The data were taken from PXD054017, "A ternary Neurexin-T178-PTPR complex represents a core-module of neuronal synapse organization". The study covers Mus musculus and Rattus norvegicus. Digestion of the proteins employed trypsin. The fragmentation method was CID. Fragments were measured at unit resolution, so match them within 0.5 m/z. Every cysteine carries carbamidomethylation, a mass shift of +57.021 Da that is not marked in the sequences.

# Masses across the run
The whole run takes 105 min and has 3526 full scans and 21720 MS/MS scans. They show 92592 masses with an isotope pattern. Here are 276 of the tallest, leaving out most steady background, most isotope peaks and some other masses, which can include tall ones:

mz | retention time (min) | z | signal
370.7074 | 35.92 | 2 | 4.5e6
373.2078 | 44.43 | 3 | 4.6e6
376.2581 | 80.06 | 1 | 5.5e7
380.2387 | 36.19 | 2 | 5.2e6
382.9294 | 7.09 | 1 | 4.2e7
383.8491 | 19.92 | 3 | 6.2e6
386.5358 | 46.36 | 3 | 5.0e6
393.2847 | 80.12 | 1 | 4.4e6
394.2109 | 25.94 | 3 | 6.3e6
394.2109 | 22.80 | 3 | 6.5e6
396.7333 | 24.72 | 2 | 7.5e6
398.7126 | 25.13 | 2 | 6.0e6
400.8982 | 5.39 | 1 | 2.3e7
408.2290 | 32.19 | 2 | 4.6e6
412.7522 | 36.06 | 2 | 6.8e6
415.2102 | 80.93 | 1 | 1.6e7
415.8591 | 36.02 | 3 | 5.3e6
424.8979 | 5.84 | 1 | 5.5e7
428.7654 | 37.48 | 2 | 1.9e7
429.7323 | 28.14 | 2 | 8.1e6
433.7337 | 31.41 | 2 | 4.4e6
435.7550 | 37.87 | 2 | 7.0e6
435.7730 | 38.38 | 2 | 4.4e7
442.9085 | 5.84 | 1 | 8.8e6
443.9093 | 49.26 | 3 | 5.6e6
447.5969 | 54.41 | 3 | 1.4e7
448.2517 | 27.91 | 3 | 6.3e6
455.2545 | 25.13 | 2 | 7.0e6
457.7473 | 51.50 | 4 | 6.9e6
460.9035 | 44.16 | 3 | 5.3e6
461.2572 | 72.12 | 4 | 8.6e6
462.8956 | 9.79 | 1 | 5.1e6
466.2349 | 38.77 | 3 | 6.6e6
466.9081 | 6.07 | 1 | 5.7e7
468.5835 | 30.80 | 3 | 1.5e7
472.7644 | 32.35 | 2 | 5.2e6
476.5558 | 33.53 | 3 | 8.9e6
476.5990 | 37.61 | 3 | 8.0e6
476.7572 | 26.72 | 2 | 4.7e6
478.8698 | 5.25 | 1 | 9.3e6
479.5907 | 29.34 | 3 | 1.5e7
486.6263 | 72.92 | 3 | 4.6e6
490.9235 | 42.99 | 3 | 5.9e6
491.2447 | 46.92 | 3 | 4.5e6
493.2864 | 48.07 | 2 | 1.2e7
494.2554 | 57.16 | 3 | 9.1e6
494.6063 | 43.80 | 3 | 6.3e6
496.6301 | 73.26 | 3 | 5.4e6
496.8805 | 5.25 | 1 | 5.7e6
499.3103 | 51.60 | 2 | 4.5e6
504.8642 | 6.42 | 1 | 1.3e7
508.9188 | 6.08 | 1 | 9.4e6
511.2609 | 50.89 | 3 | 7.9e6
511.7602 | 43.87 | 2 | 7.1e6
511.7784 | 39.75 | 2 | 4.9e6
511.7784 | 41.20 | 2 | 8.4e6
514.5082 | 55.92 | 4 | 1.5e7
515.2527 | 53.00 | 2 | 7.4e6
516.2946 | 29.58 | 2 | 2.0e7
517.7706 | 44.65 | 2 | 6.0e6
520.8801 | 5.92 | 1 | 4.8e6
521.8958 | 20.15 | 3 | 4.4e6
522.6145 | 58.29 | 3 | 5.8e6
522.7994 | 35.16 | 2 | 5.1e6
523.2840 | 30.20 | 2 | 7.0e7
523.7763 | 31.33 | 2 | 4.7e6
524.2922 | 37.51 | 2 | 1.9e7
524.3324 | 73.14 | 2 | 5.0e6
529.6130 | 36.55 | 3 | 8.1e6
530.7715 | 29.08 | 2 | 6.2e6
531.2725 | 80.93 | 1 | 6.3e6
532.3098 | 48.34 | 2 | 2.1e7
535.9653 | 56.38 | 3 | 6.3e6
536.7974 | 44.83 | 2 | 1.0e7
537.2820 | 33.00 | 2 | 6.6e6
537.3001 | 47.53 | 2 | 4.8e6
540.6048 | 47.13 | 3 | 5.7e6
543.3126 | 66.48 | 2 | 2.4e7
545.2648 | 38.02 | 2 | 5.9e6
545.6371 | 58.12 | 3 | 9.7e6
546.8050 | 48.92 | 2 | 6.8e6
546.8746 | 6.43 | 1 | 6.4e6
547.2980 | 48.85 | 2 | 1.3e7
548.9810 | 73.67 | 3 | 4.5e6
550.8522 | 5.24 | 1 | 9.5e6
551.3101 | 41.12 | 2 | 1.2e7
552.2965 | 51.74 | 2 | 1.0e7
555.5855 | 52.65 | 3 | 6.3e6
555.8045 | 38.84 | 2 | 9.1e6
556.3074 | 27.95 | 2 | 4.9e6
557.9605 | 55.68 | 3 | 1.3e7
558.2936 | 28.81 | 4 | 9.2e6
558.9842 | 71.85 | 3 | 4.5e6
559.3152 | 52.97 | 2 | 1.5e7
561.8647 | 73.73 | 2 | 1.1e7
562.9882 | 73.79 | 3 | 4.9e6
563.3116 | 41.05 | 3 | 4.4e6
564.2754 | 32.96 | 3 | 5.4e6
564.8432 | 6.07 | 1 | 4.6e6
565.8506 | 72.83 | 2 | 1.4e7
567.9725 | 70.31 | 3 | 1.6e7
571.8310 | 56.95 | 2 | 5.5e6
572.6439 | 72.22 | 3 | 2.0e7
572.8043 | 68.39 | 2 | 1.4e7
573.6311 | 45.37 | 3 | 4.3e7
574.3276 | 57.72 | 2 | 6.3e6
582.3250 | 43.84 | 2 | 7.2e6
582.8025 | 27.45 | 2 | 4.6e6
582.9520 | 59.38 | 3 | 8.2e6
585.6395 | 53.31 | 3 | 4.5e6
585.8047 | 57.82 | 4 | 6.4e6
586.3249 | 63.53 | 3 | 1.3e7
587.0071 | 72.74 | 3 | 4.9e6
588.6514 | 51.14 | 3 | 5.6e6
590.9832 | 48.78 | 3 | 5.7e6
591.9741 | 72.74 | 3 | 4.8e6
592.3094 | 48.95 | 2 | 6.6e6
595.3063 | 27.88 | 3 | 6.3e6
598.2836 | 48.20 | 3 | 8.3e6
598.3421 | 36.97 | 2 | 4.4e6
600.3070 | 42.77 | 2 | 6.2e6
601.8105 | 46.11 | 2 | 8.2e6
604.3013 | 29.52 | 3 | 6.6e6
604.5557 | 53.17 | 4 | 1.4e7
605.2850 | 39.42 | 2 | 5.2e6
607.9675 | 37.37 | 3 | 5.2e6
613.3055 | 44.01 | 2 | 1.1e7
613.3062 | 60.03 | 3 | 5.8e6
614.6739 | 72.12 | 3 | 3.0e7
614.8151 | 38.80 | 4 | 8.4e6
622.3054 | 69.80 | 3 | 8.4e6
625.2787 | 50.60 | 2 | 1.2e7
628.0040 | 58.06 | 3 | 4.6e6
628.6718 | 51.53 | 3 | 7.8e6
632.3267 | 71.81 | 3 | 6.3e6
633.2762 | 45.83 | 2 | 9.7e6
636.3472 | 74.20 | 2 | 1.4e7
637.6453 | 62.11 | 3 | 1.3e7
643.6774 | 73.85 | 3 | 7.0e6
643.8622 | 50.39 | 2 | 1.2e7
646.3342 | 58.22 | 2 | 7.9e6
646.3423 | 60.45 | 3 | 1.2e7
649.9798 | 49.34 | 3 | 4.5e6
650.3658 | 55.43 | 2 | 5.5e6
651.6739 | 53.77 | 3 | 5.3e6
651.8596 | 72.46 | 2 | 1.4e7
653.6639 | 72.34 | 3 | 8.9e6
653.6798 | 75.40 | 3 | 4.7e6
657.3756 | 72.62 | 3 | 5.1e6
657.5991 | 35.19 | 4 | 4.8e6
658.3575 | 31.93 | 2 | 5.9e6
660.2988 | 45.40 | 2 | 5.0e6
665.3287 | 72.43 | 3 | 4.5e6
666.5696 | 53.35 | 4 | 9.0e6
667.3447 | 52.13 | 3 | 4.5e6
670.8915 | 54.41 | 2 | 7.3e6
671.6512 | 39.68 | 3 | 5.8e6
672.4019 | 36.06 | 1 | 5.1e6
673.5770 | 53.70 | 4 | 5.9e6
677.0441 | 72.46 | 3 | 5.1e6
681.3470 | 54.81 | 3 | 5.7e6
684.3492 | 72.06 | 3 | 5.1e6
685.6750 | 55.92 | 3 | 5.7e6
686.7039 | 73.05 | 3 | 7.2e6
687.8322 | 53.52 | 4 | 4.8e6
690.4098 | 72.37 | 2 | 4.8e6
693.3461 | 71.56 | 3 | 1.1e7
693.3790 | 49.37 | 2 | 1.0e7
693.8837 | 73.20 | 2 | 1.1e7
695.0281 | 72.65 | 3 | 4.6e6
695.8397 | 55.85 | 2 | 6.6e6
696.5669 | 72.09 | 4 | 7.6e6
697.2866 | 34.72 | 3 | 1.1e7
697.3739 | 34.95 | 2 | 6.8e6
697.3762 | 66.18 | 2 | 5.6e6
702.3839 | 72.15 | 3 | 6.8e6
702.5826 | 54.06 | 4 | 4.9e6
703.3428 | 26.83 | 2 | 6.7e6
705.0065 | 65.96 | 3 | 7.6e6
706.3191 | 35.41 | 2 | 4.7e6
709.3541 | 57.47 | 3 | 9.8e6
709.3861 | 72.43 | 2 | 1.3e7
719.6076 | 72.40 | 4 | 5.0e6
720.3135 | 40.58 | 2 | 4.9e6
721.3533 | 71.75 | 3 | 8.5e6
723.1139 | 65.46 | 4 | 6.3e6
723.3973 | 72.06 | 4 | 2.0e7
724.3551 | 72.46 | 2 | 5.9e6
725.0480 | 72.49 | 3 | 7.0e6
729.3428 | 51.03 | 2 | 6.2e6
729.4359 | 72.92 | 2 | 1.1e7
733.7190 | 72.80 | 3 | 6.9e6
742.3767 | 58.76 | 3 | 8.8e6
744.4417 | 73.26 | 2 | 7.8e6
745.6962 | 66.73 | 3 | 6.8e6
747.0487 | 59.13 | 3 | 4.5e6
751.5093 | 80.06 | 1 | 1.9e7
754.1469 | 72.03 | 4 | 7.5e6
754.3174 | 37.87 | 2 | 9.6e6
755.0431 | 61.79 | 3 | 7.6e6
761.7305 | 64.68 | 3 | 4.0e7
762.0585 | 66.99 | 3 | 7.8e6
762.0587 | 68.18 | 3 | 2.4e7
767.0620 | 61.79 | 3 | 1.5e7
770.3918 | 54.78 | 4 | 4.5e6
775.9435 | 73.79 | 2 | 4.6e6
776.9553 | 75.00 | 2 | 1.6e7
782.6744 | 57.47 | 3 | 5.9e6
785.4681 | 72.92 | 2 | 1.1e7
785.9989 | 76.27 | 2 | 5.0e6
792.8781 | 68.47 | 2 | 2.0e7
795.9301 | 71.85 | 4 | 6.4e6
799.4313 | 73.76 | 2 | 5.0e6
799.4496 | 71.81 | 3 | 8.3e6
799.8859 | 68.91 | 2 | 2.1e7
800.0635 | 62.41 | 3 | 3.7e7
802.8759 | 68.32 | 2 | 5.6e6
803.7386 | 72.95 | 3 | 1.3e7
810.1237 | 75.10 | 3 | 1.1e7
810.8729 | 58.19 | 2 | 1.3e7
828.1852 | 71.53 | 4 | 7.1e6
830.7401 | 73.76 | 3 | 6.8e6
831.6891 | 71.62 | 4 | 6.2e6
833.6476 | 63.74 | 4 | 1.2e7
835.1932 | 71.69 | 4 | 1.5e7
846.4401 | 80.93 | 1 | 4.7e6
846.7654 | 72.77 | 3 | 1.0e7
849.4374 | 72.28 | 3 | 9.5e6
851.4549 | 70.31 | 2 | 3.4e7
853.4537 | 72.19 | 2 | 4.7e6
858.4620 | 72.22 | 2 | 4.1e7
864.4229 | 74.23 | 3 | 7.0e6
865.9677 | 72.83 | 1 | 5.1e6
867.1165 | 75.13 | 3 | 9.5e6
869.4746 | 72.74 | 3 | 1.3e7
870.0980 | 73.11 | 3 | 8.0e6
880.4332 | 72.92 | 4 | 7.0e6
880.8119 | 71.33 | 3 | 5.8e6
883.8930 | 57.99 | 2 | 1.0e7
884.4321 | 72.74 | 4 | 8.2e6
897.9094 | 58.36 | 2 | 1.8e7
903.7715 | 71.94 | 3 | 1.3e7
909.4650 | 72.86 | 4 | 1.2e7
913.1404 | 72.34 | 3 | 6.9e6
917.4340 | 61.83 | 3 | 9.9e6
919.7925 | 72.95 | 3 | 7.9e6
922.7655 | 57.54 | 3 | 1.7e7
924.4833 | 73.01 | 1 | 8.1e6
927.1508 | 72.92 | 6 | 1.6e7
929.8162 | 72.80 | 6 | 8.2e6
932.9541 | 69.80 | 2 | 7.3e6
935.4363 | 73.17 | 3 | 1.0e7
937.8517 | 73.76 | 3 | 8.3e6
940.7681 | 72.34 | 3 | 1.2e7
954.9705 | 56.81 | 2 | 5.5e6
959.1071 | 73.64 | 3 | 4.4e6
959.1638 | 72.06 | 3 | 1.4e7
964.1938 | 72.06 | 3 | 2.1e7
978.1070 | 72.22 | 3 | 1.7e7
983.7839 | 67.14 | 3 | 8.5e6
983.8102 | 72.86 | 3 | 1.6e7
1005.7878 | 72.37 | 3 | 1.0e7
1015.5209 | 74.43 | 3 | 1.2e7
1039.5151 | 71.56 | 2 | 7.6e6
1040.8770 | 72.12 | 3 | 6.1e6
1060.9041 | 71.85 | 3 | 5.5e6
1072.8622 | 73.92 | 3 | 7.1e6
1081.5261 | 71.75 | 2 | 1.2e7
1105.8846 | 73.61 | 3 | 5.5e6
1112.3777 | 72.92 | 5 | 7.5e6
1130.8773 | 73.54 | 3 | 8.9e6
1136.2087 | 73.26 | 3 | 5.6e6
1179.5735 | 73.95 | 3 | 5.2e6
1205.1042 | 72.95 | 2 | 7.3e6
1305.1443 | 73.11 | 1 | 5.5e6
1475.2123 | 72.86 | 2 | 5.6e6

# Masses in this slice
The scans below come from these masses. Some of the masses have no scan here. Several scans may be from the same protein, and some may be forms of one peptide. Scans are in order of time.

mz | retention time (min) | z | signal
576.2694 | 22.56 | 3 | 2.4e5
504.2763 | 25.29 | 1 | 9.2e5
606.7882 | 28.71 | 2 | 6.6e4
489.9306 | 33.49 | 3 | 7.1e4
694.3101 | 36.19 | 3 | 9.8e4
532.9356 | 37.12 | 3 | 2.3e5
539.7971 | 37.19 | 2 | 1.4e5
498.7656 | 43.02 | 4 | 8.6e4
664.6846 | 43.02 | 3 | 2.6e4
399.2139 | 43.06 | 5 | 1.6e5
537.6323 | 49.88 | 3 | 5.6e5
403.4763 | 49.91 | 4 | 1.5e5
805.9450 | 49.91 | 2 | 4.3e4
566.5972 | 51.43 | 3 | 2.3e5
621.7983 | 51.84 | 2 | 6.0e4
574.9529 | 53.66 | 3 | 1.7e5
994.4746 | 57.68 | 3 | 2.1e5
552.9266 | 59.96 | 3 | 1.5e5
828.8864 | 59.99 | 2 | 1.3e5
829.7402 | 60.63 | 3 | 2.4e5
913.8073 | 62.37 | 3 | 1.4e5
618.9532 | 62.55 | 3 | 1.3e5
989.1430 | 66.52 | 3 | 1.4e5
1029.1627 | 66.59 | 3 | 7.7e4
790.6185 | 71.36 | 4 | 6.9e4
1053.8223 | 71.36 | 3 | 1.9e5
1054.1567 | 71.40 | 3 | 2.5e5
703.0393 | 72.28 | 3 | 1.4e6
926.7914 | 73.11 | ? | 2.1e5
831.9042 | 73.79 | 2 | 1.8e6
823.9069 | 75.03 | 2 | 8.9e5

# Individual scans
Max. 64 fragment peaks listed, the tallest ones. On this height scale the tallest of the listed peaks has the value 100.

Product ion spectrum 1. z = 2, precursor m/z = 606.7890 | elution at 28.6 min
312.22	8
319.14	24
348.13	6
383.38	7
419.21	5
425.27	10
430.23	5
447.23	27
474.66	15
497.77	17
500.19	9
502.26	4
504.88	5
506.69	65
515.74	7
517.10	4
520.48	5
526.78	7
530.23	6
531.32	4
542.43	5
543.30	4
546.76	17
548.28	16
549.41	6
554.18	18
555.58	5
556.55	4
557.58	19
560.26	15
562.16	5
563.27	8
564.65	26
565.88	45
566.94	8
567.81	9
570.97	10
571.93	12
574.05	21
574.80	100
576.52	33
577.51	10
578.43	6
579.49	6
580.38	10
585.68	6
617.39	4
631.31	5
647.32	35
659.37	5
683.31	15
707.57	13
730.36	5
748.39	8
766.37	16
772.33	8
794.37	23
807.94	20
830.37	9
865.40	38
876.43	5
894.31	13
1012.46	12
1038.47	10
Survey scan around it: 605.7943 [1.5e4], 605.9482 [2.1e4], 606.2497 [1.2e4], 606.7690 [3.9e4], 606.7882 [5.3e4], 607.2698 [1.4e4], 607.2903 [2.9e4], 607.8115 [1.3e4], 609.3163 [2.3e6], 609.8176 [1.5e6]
Labelled peaks: y(3) at 319.14, b(3) at 348.13, b(4) at 419.21, y(4)-NH3 at 430.23, y(4) at 447.23, y(9)++ at 506.69, b(5)-H2O at 548.28, b(5)-H2O 13C at 549.41, y(5) at 560.26, y(10)++ at 563.27, y(6) at 647.32, b(7)-H2O at 748.39, b(7) at 766.37, y(7) at 794.37, y(8) at 865.40, b(8)-H2O at 876.43, b(8) at 894.31, y(9) at 1012.46, b(10) at 1038.47
Likeliest peptide: SLM(ox)AM(ox)SLQGSR (near certain, 99%)

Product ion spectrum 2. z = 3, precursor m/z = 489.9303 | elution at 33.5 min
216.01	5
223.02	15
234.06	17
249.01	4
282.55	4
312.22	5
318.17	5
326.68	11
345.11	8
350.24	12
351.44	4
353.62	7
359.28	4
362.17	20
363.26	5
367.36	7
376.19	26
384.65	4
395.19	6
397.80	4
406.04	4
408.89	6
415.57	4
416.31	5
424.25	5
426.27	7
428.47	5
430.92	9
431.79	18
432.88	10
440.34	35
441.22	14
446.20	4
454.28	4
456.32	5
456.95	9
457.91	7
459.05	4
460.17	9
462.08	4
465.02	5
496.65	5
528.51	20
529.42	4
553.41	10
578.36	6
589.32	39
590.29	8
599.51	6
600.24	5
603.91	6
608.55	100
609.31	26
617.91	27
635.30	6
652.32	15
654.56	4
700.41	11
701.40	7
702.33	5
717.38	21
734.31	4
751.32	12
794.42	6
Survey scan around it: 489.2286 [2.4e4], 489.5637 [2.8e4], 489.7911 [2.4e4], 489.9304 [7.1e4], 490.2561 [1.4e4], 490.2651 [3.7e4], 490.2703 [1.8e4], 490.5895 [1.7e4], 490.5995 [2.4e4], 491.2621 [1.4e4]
Labelled peaks: y(2) at 234.06, b(6)++ at 326.68, y(3)-H2O at 345.11, y(6)-H2O++ at 350.24, y(6)++ at 359.28, b(7)++ at 376.19, b(3) at 395.19, b(8)++ at 440.34, b(10)++ at 553.41, y(5) at 589.32, y(5) 13C at 590.29, b(11)++ at 617.91, b(6) at 652.32, y(6) at 717.38, b(7) at 751.32
Likeliest peptide: KEHEGAVQLLESK (near certain, 99%)

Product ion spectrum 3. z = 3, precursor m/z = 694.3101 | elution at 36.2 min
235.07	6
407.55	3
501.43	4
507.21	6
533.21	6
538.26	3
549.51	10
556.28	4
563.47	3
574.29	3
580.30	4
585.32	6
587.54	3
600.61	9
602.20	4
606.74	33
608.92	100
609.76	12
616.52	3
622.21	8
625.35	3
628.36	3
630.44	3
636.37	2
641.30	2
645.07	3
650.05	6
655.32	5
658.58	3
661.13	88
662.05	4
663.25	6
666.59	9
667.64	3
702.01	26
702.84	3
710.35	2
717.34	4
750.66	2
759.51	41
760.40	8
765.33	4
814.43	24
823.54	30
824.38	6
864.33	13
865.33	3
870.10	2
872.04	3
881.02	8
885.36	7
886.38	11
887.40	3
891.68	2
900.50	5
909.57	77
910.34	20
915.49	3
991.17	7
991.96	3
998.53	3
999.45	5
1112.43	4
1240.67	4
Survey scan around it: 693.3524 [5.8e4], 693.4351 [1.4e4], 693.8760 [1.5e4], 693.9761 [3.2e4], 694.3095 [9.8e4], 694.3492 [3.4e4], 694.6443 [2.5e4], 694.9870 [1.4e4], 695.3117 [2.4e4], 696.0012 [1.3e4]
Labelled peaks: a(2) at 235.07, y(4) at 507.21, y(14)+++ at 549.51, b(5) at 563.47, y(9)++ at 580.30, y(10)-NH3++ or y(16)-H2O+++ at 600.61, y(16)+++ at 606.74, y(10)++ at 608.92, y(5) at 636.37, y(17)+++ at 661.13, y(11)++ at 666.59, y(12)++ at 702.01, y(13)++ at 759.51, y(14)-H2O++ at 814.43, y(14)++ at 823.54, b(8) at 864.33, b(8) 13C at 865.33, y(15)++ at 881.02, y(16)++ at 909.57, y(17)++ at 991.17
Likeliest peptide: VYGDKDADGFYRGETCAR with an M+1 precursor (near certain, 99%)

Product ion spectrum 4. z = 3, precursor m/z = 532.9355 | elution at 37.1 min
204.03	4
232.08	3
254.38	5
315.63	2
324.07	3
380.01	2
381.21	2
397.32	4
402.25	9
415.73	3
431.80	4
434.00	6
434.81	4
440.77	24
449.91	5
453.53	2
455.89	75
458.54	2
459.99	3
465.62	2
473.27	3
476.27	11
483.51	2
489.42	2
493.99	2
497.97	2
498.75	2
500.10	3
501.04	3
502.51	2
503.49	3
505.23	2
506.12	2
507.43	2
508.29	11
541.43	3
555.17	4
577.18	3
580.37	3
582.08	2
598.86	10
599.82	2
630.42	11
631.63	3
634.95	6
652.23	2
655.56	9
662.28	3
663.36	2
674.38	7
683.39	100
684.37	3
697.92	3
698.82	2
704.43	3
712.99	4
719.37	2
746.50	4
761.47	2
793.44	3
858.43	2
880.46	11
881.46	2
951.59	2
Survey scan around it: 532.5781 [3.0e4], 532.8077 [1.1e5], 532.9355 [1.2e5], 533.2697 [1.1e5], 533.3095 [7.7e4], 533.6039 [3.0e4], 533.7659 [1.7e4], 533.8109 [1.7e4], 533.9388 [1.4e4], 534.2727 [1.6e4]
Labelled peaks: a(2) at 204.03, b(2) at 232.08, y(13)+++ at 455.89, y(9)++ at 473.27, y(4) at 508.29, b(5) at 555.17, y(12)++ at 634.95, b(13)++ at 662.28, y(13)++ at 683.39, y(6) at 704.43
Likeliest peptide: CAPPEPPSGPVPHVR (near certain, 99%)

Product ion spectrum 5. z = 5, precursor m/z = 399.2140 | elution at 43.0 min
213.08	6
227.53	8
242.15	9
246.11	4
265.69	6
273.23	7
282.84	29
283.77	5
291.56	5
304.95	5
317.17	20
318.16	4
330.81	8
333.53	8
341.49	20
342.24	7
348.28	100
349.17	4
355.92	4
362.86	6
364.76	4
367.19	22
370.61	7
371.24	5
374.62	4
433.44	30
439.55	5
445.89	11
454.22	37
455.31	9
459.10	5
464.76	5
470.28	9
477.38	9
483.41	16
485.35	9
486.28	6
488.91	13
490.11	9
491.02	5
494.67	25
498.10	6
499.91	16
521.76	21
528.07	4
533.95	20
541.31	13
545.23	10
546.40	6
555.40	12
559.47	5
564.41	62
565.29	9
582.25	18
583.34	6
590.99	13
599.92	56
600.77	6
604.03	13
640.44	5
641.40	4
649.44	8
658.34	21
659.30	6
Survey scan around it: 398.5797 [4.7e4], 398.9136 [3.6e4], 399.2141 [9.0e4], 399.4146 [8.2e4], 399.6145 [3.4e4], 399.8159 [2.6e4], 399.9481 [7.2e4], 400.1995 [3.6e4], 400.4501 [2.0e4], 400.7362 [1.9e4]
Labelled peaks: y(2) at 246.11, y(3) or b(2) at 317.17, y(6)++ at 348.28, y(8)++ or b(11)+++ at 433.44, y(4) at 454.22, y(4) 13C at 455.31, b(8)++ at 499.91, b(4) at 545.23, y(10)++ or b(9)-H2O++ at 555.40, b(9)++ at 564.41, y(5) at 582.25, y(5) 13C at 583.34, b(10)++ at 599.92, y(11)++ at 604.03, b(11)++ at 649.44, b(5) at 658.34, b(5) 13C at 659.30
Likeliest peptide: CRLDIKPDEAVLQHAAR (near certain, 99%)

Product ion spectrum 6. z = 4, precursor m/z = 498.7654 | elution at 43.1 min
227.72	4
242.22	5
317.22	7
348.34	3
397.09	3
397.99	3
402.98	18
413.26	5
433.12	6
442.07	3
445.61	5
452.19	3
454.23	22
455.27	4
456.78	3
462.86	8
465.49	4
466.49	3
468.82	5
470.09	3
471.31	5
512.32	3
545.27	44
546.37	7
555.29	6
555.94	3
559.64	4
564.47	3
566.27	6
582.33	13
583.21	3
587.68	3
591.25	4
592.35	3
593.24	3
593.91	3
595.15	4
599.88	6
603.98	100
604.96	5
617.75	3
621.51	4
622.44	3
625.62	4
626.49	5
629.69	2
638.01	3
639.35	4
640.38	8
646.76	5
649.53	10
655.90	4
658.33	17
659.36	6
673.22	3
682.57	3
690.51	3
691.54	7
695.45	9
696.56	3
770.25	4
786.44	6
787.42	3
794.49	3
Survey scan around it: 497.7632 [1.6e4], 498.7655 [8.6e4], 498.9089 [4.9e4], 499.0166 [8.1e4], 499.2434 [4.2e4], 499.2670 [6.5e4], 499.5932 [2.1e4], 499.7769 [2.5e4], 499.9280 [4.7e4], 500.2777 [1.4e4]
Same neutral mass as scan 5, at another charge and at about the same time. Recurring here: scan 5's b(4), b(5), b(11)++, y(4), y(5) and y(11)++.
Labelled peaks: y(11)+++ at 402.98, b(3)-NH3 at 413.26, y(4) at 454.23, y(4) 13C at 455.27, b(4) at 545.27, b(4) 13C at 546.37, y(5) at 582.33, y(5) 13C at 583.21, y(11)++ at 603.98, b(5)-H2O or b(11)-H2O++ at 640.38, b(11)++ at 649.53, b(5) at 658.33, b(5) 13C at 659.36, y(6) at 695.45, y(6) 13C at 696.56, b(6) at 786.44, b(6) 13C at 787.42, y(7) at 794.49
Likeliest peptide: CRLDIKPDEAVLQHAAR (near certain, 99%)

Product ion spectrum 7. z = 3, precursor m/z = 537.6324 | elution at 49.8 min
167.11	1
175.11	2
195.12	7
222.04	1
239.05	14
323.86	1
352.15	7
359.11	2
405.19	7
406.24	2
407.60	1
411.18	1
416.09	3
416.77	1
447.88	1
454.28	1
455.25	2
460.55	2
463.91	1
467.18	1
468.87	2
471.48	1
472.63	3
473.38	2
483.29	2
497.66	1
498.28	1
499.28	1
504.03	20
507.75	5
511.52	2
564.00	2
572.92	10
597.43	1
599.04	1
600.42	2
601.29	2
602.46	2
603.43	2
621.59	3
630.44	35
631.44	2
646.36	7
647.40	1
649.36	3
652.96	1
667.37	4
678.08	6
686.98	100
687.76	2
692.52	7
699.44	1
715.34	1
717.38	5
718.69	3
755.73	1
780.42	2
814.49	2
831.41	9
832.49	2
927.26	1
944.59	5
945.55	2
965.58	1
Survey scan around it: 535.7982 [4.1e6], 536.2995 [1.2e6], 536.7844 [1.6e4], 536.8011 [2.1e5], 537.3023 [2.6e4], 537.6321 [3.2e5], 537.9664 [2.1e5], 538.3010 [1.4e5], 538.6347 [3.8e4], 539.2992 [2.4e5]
Labelled peaks: y(1) at 175.11, b(2) at 239.05, b(3) at 352.15, y(3) at 405.19, y(3) 13C at 406.24, y(13)+++ at 504.03, y(10)++ at 572.92, y(11)++ at 630.44, y(5) at 646.36, y(5) 13C at 647.40, b(6)-H2O at 649.36, b(6) at 667.37, y(12)++ at 686.98, y(6) at 717.38, y(7) at 831.41, y(7) 13C at 832.49, y(8) at 944.59, y(8) 13C at 945.55
Likeliest peptide: THIDTVINALKTER (near certain, 99%)

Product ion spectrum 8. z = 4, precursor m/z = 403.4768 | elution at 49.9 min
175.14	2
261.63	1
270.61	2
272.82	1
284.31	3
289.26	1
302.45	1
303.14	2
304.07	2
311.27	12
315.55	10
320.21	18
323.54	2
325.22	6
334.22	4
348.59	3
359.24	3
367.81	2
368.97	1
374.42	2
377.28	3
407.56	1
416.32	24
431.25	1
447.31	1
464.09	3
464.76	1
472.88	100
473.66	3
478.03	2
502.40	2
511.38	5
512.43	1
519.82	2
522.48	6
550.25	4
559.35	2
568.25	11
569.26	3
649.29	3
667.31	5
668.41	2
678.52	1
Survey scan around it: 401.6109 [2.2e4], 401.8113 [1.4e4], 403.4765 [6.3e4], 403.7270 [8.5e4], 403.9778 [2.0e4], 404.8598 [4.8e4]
Labelled peaks: y(1) at 175.14, y(8)+++ at 315.55, y(6)++ at 359.24, y(7)++ at 416.32, y(8)++ at 472.88, y(9)++ at 522.48, b(5)-H2O at 550.25, b(5) at 568.25, b(5) 13C at 569.26, b(6)-H2O at 649.29, b(6) at 667.31, b(6) 13C at 668.41
Likeliest peptide: THIDTVINALKTER (near certain, 99%)

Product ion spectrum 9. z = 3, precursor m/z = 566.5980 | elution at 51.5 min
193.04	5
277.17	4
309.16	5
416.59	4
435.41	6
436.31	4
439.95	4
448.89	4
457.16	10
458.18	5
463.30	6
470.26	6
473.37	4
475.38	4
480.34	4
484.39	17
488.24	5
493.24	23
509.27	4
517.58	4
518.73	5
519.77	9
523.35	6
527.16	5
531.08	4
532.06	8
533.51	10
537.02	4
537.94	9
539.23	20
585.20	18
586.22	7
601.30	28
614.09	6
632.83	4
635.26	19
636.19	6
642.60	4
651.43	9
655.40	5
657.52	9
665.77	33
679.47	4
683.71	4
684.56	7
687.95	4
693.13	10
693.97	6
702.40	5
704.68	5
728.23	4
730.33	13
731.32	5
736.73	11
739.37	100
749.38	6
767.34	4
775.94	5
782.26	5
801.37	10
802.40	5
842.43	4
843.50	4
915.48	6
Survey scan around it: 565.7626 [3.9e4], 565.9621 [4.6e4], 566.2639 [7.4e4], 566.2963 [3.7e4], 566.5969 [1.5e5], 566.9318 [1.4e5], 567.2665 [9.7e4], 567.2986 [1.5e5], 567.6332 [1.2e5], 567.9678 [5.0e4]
Labelled peaks: y(3) at 457.16, b(4)-H2O at 470.26, b(8)++ at 484.39, b(4) at 488.24, y(8)++ at 532.06, b(5) at 635.26, b(5) 13C at 636.19, b(11)++ at 702.40, y(5) at 730.33, y(5) 13C at 731.32, b(12)++ at 775.94, b(6) at 782.26, y(6) at 801.37, y(6) 13C at 802.40, y(7) at 915.48
Likeliest peptide: RTETM(ox)FNACLYFK with an M+1 precursor (near certain, 99%)

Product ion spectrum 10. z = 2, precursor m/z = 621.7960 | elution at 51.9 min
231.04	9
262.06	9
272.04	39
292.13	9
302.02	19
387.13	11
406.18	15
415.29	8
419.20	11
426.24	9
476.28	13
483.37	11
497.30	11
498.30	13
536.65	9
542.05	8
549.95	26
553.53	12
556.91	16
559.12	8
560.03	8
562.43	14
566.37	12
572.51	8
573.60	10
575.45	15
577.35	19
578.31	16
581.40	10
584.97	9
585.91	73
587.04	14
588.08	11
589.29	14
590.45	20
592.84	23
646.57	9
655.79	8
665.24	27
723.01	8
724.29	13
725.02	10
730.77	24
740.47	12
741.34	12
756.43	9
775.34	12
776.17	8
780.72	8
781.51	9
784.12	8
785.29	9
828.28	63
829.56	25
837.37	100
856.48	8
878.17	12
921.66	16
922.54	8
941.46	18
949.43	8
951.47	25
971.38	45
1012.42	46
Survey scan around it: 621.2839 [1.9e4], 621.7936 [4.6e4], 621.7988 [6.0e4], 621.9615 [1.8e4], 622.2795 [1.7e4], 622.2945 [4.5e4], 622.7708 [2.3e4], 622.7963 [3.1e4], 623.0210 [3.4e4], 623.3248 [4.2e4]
Labelled peaks: b(2) at 231.04, y(2) at 272.04, b(3) at 302.02, y(3) at 387.13, b(4) at 415.29, y(5) at 665.24, y(6) at 828.28, b(7) at 856.48, y(7) at 941.46, b(8) at 971.38, y(8) at 1012.42
Likeliest peptide: MVALYDYDPR (near certain, 99%)

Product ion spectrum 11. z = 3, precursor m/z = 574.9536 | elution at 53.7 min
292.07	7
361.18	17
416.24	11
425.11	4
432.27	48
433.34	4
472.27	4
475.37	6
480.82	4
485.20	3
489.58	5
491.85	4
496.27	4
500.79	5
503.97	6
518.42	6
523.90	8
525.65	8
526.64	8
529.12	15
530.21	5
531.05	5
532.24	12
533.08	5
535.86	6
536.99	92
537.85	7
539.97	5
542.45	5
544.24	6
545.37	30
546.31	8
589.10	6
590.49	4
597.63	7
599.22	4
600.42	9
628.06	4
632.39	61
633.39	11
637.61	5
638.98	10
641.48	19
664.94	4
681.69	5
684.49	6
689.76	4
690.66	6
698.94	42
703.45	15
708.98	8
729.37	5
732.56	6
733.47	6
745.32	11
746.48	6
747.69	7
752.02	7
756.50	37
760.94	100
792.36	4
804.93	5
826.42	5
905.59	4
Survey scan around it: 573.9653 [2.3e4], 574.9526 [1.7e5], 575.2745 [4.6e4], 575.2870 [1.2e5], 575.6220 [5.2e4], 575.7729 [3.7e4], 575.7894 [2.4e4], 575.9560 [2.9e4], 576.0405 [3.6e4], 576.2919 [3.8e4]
Labelled peaks: y(3) at 361.18, b(4)-NH3 at 425.11, y(4) at 432.27, y(4) 13C at 433.34, y(14)+++ at 536.99, y(5) at 545.37, y(6) at 632.39, y(6) 13C at 633.39, y(11)++ at 641.48, y(12)++ at 698.94, y(7) at 745.32, y(7) 13C at 746.48, y(13)++ at 756.50, y(14)++ at 804.93, y(8) at 905.59
Likeliest peptide: NPDDFKTCISLAVSR (near certain, 99%)

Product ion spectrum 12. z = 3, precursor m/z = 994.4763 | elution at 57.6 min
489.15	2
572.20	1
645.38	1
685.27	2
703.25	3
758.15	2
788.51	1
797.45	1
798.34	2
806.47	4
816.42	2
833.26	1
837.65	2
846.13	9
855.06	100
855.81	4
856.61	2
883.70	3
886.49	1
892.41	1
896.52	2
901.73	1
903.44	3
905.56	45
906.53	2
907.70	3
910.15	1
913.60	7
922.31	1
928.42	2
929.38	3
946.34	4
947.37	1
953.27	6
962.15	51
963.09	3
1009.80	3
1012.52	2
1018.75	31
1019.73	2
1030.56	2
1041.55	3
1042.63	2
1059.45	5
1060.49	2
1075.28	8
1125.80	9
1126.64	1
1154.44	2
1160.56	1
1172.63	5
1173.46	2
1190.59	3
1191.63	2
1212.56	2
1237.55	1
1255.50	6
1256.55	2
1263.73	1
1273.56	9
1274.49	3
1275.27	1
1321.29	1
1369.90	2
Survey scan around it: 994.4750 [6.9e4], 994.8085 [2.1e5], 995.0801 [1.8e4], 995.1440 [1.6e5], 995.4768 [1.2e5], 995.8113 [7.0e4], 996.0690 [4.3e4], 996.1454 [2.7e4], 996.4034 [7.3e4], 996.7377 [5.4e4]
Labelled peaks: y(15)++ at 758.15, y(16)++ at 806.47, y(17)-H2O++ at 846.13, y(17)++ at 855.06, y(18)-H2O++ at 896.52, y(8) at 903.44, y(18)++ at 905.56, b(9)-H2O at 928.42, b(9) at 946.34, b(9) 13C at 947.37, y(19)++ at 962.15, y(20)++ at 1018.75, b(10)-H2O at 1041.55, b(10)-H2O 13C at 1042.63, b(10) at 1059.45, b(10) 13C at 1060.49, y(21)++ at 1075.28, y(22)++ at 1125.80, b(11) at 1172.63, b(11) 13C at 1173.46, y(23)++ at 1190.59, b(12) at 1273.56, b(12) 13C at 1274.49, y(26)++ at 1369.90
Likeliest peptide: GGEPDM(ox)ETLILTPPPGTAGLDEEGEAGRR (near certain, 99%)

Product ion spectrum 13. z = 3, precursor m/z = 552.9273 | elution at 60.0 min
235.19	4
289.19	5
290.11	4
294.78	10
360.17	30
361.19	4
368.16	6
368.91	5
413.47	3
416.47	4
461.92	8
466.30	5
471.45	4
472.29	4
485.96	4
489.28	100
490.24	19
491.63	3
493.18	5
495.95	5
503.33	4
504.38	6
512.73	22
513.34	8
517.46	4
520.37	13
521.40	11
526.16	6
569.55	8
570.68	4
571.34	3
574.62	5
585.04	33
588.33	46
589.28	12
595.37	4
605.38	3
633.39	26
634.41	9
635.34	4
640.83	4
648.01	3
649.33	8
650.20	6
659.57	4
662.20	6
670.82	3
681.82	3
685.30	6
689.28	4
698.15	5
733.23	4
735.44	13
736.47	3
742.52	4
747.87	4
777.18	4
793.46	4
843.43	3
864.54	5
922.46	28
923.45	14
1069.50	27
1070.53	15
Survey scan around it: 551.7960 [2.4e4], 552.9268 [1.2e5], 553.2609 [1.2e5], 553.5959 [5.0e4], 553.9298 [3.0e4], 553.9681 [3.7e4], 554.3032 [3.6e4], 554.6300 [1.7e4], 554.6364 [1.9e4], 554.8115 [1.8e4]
Labelled peaks: a(2) at 235.19, y(2) at 289.19, y(5)++ at 294.78, y(3) at 360.17, y(3) 13C at 361.19, b(7)++ at 461.92, y(4)-NH3 at 472.29, y(4) at 489.28, y(4) 13C at 490.24, y(8)++ at 512.73, b(4) at 520.37, y(5)-NH3 at 571.34, b(9)++ at 585.04, y(5) at 588.33, y(5) 13C at 589.28, a(5) at 605.38, b(5) or y(10)++ at 633.39, b(10)++ at 649.33, y(6) at 735.44, y(6) 13C at 736.47, b(6) at 793.46, y(7) at 864.54, b(7) at 922.46, b(7) 13C at 923.45, b(8) at 1069.50, b(8) 13C at 1070.53
Likeliest peptide: VYEQLCEFVEANR (near certain, 99%)

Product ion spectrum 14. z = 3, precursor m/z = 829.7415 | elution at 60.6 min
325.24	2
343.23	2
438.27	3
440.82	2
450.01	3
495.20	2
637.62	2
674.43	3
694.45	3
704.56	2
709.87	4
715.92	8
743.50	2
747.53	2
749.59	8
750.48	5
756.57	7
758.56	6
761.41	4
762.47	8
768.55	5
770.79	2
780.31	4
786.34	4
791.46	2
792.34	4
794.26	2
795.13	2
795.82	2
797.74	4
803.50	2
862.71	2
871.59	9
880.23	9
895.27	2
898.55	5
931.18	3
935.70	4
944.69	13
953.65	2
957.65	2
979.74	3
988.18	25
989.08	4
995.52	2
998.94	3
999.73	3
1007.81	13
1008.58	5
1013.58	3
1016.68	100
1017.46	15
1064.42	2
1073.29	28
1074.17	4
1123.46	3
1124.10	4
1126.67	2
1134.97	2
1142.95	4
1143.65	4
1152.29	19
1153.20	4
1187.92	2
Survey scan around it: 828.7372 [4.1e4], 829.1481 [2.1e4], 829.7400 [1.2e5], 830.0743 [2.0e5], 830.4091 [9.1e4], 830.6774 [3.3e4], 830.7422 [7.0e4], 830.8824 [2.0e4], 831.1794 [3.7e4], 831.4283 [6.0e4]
Labelled peaks: b(5)-H2O at 438.27, y(11)++ at 637.62, y(6) at 674.43, y(12)++ at 694.45, y(13)++ at 758.56, y(7) at 761.41, y(15)++ at 880.23, y(16)++ at 944.69, y(17)++ at 988.18, y(9)-H2O at 995.52, y(18)-H2O++ or y(18)-NH3++ at 1007.81, y(9) at 1013.58, y(18)++ at 1016.68, y(19)++ at 1073.29, y(20)++ at 1123.46, y(21)++ at 1152.29
Likeliest peptide: LAGTLGSEQDQNFLN(deam)HSGISLER (very likely, 95%)

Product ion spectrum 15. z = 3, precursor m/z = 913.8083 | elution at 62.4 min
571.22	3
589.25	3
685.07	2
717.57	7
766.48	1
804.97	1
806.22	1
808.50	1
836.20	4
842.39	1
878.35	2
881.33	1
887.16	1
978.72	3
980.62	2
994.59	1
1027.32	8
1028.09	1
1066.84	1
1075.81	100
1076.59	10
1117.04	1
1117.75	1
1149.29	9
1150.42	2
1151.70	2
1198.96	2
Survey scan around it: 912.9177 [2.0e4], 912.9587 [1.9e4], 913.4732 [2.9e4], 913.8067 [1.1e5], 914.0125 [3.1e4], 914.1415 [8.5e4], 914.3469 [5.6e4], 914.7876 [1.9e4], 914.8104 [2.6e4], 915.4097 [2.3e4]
Labelled peaks: b(5)-H2O at 571.22, b(5) at 589.25, y(21)+++ at 685.07, y(22)+++ at 717.57, y(20)++ at 978.72, y(21)++ at 1027.32, y(22)++ at 1075.81, y(23)++ at 1149.29, y(24)++ at 1198.96
Likeliest peptide: TLQVM(ox)PPPAPGPLLASWHGGTGTSPPR with an M+1 precursor (toss-up, 60%)

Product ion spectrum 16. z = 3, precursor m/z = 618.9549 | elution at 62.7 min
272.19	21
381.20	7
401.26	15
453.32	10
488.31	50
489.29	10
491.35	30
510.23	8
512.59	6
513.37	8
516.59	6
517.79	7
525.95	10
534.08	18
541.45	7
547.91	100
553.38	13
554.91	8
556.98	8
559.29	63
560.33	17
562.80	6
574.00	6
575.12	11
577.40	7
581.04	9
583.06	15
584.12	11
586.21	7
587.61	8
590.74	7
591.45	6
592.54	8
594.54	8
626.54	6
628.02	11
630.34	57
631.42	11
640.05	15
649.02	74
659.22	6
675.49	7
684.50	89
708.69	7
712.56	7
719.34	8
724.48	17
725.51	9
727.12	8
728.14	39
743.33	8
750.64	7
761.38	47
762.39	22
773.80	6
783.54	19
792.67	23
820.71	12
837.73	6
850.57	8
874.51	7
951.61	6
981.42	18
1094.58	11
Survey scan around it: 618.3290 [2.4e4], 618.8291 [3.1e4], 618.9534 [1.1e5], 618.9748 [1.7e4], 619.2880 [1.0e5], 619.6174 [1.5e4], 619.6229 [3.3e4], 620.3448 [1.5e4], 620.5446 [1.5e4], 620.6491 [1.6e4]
Labelled peaks: y(2) at 272.19, y(7)++ at 381.20, y(3) at 401.26, y(4) at 488.31, y(4) 13C at 489.29, b(8)++ at 491.35, b(9)++ at 547.91, y(5) or b(5) at 559.29, y(6) at 630.34, y(6) 13C at 631.42, b(11)-H2O++ or y(11)-H2O++ at 640.05, y(11)++ or b(11)++ at 649.02, b(12)-H2O++ at 675.49, b(12)++ at 684.50, b(13)++ at 728.14, y(7)-H2O at 743.33, y(7) at 761.38, y(7) 13C at 762.39, b(14)-H2O++ at 783.54, b(14)++ at 792.67, y(8) at 874.51, b(8) at 981.42, b(9) at 1094.58
Likeliest peptide: TGRPFMCMIMAASEPR (near certain, 99%)

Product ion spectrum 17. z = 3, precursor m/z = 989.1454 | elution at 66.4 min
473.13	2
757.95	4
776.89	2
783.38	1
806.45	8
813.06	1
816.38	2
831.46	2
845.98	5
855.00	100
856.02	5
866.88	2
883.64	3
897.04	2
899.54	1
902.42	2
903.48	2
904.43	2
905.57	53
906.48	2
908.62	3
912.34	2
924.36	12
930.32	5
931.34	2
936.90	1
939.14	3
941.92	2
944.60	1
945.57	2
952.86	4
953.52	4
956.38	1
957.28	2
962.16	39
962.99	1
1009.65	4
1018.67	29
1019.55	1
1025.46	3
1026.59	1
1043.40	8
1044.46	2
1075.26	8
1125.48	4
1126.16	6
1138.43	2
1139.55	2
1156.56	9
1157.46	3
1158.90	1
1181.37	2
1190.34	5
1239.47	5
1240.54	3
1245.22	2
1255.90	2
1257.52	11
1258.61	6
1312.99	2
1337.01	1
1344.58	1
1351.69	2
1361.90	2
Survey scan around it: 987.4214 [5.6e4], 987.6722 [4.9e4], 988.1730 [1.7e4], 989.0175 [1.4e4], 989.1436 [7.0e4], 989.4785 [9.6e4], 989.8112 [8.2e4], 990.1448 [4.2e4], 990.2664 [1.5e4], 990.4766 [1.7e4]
Relative to scan 12, the neutral mass is about 15.99 Da lighter. Shared peaks include scan 12's y(16)++, y(17)++, y(18)++, y(19)++, y(20)++, y(21)++, y(22)++ and y(23)++. Moved by the same mass: that scan's b(9) to 930.32, b(10) to 1043.40, b(11) to 1156.56, b(12) to 1257.52.
Labelled peaks: y(15)++ at 757.95, y(16)++ at 806.45, y(17)++ at 855.00, y(18)++ at 905.57, b(9)-H2O at 912.34, b(9) at 930.32, b(9) 13C at 931.34, y(19)++ at 962.16, y(20)-H2O++ at 1009.65, y(20)++ at 1018.67, b(10)-H2O at 1025.46, b(10)-H2O 13C at 1026.59, b(10) at 1043.40, b(10) 13C at 1044.46, y(21)++ at 1075.26, y(22)++ at 1125.48, b(11)-H2O at 1138.43, b(11)-H2O 13C at 1139.55, b(11) at 1156.56, b(11) 13C at 1157.46, y(23)++ at 1190.34, b(12)-H2O at 1239.47, b(12)-H2O 13C at 1240.54, b(12) at 1257.52, b(12) 13C at 1258.61
Likeliest peptide: GGEPDMETLILTPPPGTAGLDEEGEAGRR (near certain, 99%)

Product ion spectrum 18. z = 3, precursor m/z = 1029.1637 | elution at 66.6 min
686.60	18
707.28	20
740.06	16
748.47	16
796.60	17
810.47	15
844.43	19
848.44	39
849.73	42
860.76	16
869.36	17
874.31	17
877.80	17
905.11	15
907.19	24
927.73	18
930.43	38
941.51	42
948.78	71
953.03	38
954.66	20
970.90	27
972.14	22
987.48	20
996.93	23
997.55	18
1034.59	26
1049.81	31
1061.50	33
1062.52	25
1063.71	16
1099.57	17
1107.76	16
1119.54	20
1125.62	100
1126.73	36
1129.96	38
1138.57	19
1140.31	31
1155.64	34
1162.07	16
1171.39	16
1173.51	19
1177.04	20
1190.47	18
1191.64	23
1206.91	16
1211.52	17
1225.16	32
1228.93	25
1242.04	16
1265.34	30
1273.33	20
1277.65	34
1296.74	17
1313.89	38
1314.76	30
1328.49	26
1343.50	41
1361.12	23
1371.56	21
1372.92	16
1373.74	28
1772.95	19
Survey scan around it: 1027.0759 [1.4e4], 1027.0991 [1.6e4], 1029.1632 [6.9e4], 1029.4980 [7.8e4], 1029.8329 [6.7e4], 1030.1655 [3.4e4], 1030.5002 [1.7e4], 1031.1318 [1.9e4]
Labelled peaks: y(6) at 686.60, y(8) at 844.43, b(8) at 848.44, y(17)++ at 849.73, b(19)++ at 930.43, y(9) at 941.51, y(19)++ at 948.78, b(11) at 1061.50, y(11)-H2O at 1107.76, y(23)++ at 1119.54, y(11) at 1125.62, y(11) 13C at 1126.73, b(12)-NH3 at 1173.51, y(24)++ at 1177.04, b(12) at 1190.47, b(25)-H2O++ at 1191.64, y(13)-NH3 at 1296.74, y(13) at 1313.89, b(14)-NH3 or b(28)++ at 1371.56, b(18) at 1772.95
Likeliest peptide: DTSSNDIN(deam)GGVEPTPSTVSTPSPSADLLGLR (very likely, 85%); alternatively DTSSN(deam)DINGGVEPTPSTVSTPSPSADLLGLR (long shot, 5%)
The site of the modification is ambiguous.

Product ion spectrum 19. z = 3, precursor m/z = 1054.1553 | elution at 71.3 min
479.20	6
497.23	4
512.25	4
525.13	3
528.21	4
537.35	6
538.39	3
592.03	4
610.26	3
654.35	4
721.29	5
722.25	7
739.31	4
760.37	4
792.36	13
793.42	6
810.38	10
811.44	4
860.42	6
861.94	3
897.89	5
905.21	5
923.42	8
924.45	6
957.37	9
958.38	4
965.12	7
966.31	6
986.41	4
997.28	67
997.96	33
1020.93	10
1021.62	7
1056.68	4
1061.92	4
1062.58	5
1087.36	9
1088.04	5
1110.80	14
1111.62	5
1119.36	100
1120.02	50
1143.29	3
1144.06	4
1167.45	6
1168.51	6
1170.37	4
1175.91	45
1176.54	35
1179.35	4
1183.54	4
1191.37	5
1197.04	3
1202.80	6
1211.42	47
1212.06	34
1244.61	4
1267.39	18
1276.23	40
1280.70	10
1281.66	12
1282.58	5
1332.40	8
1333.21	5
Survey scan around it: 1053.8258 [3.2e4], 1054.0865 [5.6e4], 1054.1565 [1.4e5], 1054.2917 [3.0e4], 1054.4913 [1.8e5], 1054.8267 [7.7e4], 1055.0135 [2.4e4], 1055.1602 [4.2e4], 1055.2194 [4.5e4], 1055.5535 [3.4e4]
Labelled peaks: b(4) at 497.23, y(5) at 537.35, b(5) at 610.26, b(6)-H2O at 721.29, b(6) at 739.31, b(7)-H2O at 792.36, b(7)-H2O 13C at 793.42, b(7) at 810.38, b(7) 13C at 811.44, y(8) at 860.42, y(16)++ at 897.89, b(8) at 923.42, b(8) 13C at 924.45, y(9) at 957.37, y(9) 13C at 958.38, y(18)++ at 997.28, y(20)++ at 1119.36, b(10) at 1167.45, y(21)++ at 1175.91, y(11) at 1183.54, y(22)++ at 1211.42, y(12) at 1280.70
Likeliest peptide: SFDFLEALDEPTM(ox)ETHPEPPPPEPAPPR with an M+1 precursor (near certain, 98%)

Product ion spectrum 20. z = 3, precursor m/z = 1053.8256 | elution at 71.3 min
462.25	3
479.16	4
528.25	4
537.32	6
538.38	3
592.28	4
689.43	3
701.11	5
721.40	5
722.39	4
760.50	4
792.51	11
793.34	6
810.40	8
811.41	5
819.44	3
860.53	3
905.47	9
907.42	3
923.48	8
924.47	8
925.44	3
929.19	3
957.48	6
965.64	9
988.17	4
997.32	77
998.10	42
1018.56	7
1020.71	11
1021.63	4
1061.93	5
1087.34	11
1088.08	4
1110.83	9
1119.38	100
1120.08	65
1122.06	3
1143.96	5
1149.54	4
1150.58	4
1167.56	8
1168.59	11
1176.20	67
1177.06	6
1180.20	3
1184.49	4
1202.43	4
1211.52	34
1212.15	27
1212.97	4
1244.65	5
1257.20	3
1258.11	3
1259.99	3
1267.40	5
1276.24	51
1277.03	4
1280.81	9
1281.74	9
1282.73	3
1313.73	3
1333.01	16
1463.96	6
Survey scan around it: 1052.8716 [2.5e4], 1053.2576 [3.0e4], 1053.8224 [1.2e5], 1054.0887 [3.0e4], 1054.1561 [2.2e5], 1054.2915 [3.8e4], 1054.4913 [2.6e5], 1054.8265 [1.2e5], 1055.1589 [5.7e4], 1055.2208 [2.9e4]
Labelled peaks: y(5) at 537.32, y(5) 13C at 538.38, b(6)-H2O at 721.40, b(7)-H2O at 792.51, b(7)-H2O 13C at 793.34, b(7) at 810.40, b(7) 13C at 811.41, y(8) at 860.53, b(8)-H2O at 905.47, b(8) at 923.48, y(9) at 957.48, y(18)++ at 997.32, y(20)-NH3++ at 1110.83, y(20)++ at 1119.38, b(10)-H2O at 1149.54, b(10) at 1167.56, y(22)++ at 1211.52, y(12) at 1280.81, y(12) 13C at 1281.74
Likeliest peptide: SFDFLEALDEPTM(ox)ETHPEPPPPEPAPPR (very likely, 90%)

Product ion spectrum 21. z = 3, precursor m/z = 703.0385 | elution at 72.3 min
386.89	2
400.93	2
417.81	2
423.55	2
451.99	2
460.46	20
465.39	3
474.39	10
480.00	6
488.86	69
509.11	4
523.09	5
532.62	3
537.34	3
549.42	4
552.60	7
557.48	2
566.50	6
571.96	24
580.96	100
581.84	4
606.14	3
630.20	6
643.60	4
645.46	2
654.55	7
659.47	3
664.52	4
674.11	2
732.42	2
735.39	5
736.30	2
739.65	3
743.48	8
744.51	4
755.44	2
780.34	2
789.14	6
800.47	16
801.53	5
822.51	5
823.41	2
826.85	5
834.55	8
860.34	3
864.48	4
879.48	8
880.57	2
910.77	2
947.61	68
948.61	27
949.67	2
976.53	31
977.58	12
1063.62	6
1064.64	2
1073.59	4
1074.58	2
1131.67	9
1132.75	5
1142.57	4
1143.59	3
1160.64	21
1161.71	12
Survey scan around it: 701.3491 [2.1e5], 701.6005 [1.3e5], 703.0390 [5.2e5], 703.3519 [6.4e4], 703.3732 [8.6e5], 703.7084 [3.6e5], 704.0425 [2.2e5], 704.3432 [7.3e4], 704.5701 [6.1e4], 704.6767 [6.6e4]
Labelled peaks: b(9)++ at 474.39, y(9)++ at 488.86, y(4) at 549.42, b(11)++ at 566.50, y(11)-H2O++ at 571.96, y(11)++ at 580.96, y(12)++ at 654.55, y(5) at 664.52, y(6) at 735.39, y(6) 13C at 736.30, b(7) at 743.48, b(7) 13C at 744.51, b(8) at 800.47, b(8) 13C at 801.53, y(7) at 822.51, y(7) 13C at 823.41, y(8) at 879.48, y(8) 13C at 880.57, b(9) or y(18)++ at 947.61, y(9) at 976.53, y(9) 13C at 977.58, y(10) at 1063.62, y(10) 13C at 1064.64, b(11) at 1131.67, b(11) 13C at 1132.75, y(11) at 1160.64, y(11) 13C at 1161.71
Likeliest peptide: GRGVLFLGFPSPGSADNFLR (near certain, 99%)

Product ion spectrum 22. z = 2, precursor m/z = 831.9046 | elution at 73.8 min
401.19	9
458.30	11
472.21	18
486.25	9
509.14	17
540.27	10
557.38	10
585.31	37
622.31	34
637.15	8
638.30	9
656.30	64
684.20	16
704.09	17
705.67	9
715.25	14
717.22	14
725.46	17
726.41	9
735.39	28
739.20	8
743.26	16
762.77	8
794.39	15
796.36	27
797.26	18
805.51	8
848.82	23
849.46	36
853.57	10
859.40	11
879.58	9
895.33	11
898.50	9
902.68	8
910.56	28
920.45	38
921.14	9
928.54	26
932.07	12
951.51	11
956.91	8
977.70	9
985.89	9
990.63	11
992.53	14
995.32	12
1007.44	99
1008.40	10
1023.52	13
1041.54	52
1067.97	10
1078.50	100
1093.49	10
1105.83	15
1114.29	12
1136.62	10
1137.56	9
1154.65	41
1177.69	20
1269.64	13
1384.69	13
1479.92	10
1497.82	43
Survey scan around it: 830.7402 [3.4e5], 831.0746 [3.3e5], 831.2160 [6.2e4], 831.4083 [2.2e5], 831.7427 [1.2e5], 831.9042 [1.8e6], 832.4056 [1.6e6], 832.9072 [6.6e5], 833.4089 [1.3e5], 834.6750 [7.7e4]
Labelled peaks: a(4) at 458.30, b(4) at 486.25, y(4) at 509.14, a(5) at 557.38, b(5) at 585.31, y(5) at 622.31, b(6)-H2O at 638.30, b(6) at 656.30, b(7)-H2O at 725.46, b(7)-H2O 13C at 726.41, y(6) at 735.39, b(7) at 743.26, b(8)-H2O at 796.36, b(8)-H2O 13C at 797.26, y(7) at 849.46, y(8) at 920.45, b(9) at 928.54, y(9) at 1007.44, y(9) 13C at 1008.40, b(10)-H2O at 1023.52, b(10) at 1041.54, y(10) at 1078.50, b(11)-H2O at 1136.62, b(11) at 1154.65, y(11) at 1177.69, b(12) at 1269.64, b(13) at 1384.69, b(14) at 1497.82
Likeliest peptide: ALDWVASANLLDDIM(ox) (near certain, 99%)

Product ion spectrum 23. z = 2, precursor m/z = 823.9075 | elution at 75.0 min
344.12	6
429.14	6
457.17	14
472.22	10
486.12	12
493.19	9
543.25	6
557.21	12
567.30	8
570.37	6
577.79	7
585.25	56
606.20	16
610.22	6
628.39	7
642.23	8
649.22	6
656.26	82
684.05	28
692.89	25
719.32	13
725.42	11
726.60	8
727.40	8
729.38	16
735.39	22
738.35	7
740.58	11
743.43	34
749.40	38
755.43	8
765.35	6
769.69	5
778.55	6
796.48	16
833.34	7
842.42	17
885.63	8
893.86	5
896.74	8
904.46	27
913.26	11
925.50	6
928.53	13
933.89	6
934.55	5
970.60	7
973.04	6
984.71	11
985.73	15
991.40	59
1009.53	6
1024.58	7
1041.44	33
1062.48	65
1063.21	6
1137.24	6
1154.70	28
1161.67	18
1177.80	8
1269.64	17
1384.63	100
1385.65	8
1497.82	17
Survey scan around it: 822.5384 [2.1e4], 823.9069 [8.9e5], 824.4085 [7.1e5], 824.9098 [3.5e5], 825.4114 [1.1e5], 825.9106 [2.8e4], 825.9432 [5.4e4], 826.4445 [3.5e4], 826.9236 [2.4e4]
Against scan 22, this peptide measures about 15.99 Da lighter. Shared peaks include that scan's b(6), b(7), b(9), b(10), b(11), b(12), b(13) and b(14). Shifted by that mass: scan 22's y(4) to 493.19, y(5) to 606.20, y(6) to 719.32, y(7) to 833.34, y(8) to 904.46.
Labelled peaks: b(4) at 486.12, y(4) at 493.19, a(5) at 557.21, b(5)-H2O at 567.30, b(5) at 585.25, y(5) at 606.20, a(6) at 628.39, b(6) at 656.26, y(6) at 719.32, b(7)-H2O at 725.42, b(7) at 743.43, b(8)-H2O at 796.48, y(7) at 833.34, y(8) at 904.46, b(9) at 928.53, y(9) at 991.40, b(10)-NH3 at 1024.58, b(10) at 1041.44, y(10) at 1062.48, b(11) at 1154.70, y(11) at 1161.67, b(12) at 1269.64, b(13) at 1384.63, b(13) 13C at 1385.65, b(14) at 1497.82
Likeliest peptide: ALDWVASANLLDDIM (near certain, 99%)

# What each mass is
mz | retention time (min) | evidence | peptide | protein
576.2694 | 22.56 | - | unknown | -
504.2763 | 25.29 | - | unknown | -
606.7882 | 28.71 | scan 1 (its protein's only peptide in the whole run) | SLM(ox)AM(ox)SLQGSR | Snph (rests on one peptide)
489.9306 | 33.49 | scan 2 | KEHEGAVQLLESK | Rimbp2
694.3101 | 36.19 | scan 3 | VYGDKDADGFYRGETCAR with an M+1 precursor | Rimbp2
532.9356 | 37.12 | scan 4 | CAPPEPPSGPVPHVR | Ajm1
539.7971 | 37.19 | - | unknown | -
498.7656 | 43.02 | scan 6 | CRLDIKPDEAVLQHAAR | Ajm1
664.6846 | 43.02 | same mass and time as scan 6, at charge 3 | CRLDIKPDEAVLQHAAR | Ajm1
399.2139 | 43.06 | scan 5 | CRLDIKPDEAVLQHAAR | Ajm1
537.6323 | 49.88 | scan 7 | THIDTVINALKTER | Ap2a1
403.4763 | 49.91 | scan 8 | THIDTVINALKTER | Ap2a1
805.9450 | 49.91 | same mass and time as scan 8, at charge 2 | THIDTVINALKTER | Ap2a1
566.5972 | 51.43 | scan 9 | RTETM(ox)FNACLYFK with an M+1 precursor | Ajm1
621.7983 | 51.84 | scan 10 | MVALYDYDPR | Rimbp2
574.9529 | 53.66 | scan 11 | NPDDFKTCISLAVSR | Ap2a1
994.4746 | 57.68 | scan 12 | GGEPDM(ox)ETLILTPPPGTAGLDEEGEAGRR | Ajm1
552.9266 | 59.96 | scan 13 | VYEQLCEFVEANR | Ajm1
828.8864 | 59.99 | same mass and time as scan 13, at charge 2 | VYEQLCEFVEANR | Ajm1
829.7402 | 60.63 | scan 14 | LAGTLGSEQDQNFLN(deam)HSGISLER | Rimbp2
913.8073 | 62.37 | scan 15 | TLQVM(ox)PPPAPGPLLASWHGGTGTSPPR with an M+1 precursor (uncertain) | Ajm1, if the peptide is right
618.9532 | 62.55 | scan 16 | TGRPFMCMIMAASEPR | Ajm1
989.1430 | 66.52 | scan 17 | GGEPDMETLILTPPPGTAGLDEEGEAGRR | Ajm1
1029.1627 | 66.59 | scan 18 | DTSSNDIN(deam)GGVEPTPSTVSTPSPSADLLGLR (site uncertain) | Ap2a1
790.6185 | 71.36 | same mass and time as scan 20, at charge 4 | SFDFLEALDEPTM(ox)ETHPEPPPPEPAPPR | Ajm1
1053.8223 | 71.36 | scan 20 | SFDFLEALDEPTM(ox)ETHPEPPPPEPAPPR | Ajm1
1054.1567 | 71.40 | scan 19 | SFDFLEALDEPTM(ox)ETHPEPPPPEPAPPR with an M+1 precursor | Ajm1
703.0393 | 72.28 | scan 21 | GRGVLFLGFPSPGSADNFLR | Ajm1
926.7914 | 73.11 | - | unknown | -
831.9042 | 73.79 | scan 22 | ALDWVASANLLDDIM(ox) | Ajm1
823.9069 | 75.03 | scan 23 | ALDWVASANLLDDIM | Ajm1

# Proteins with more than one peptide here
- Scans 2, 3, 10 and 14: 4 peptides of RIMS-binding protein 2 (Rimbp2, Q80U40). These scans cover residues 41-53, 253-275, 905-922 and 977-986 of its 1072 residues.
- Scans 4, 5, 6, 9, 12, 13, 16, 17, 19, 20, 21, 22 and 23: 9 peptides of Apical junction component 1 homolog (Ajm1, A2AJA9). These scans cover residues 52-79, 171-202, 672-684, 748-767, 863-891, 918-930 and 944-974 of its 974 residues. Scan 15 may belong here too.
- Scans 7, 8, 11 and 18: 3 peptides of AP-2 complex subunit alpha-1 (Ap2a1, P17426). These scans cover residues 218-232, 368-381 and 634-664 of its 977 residues.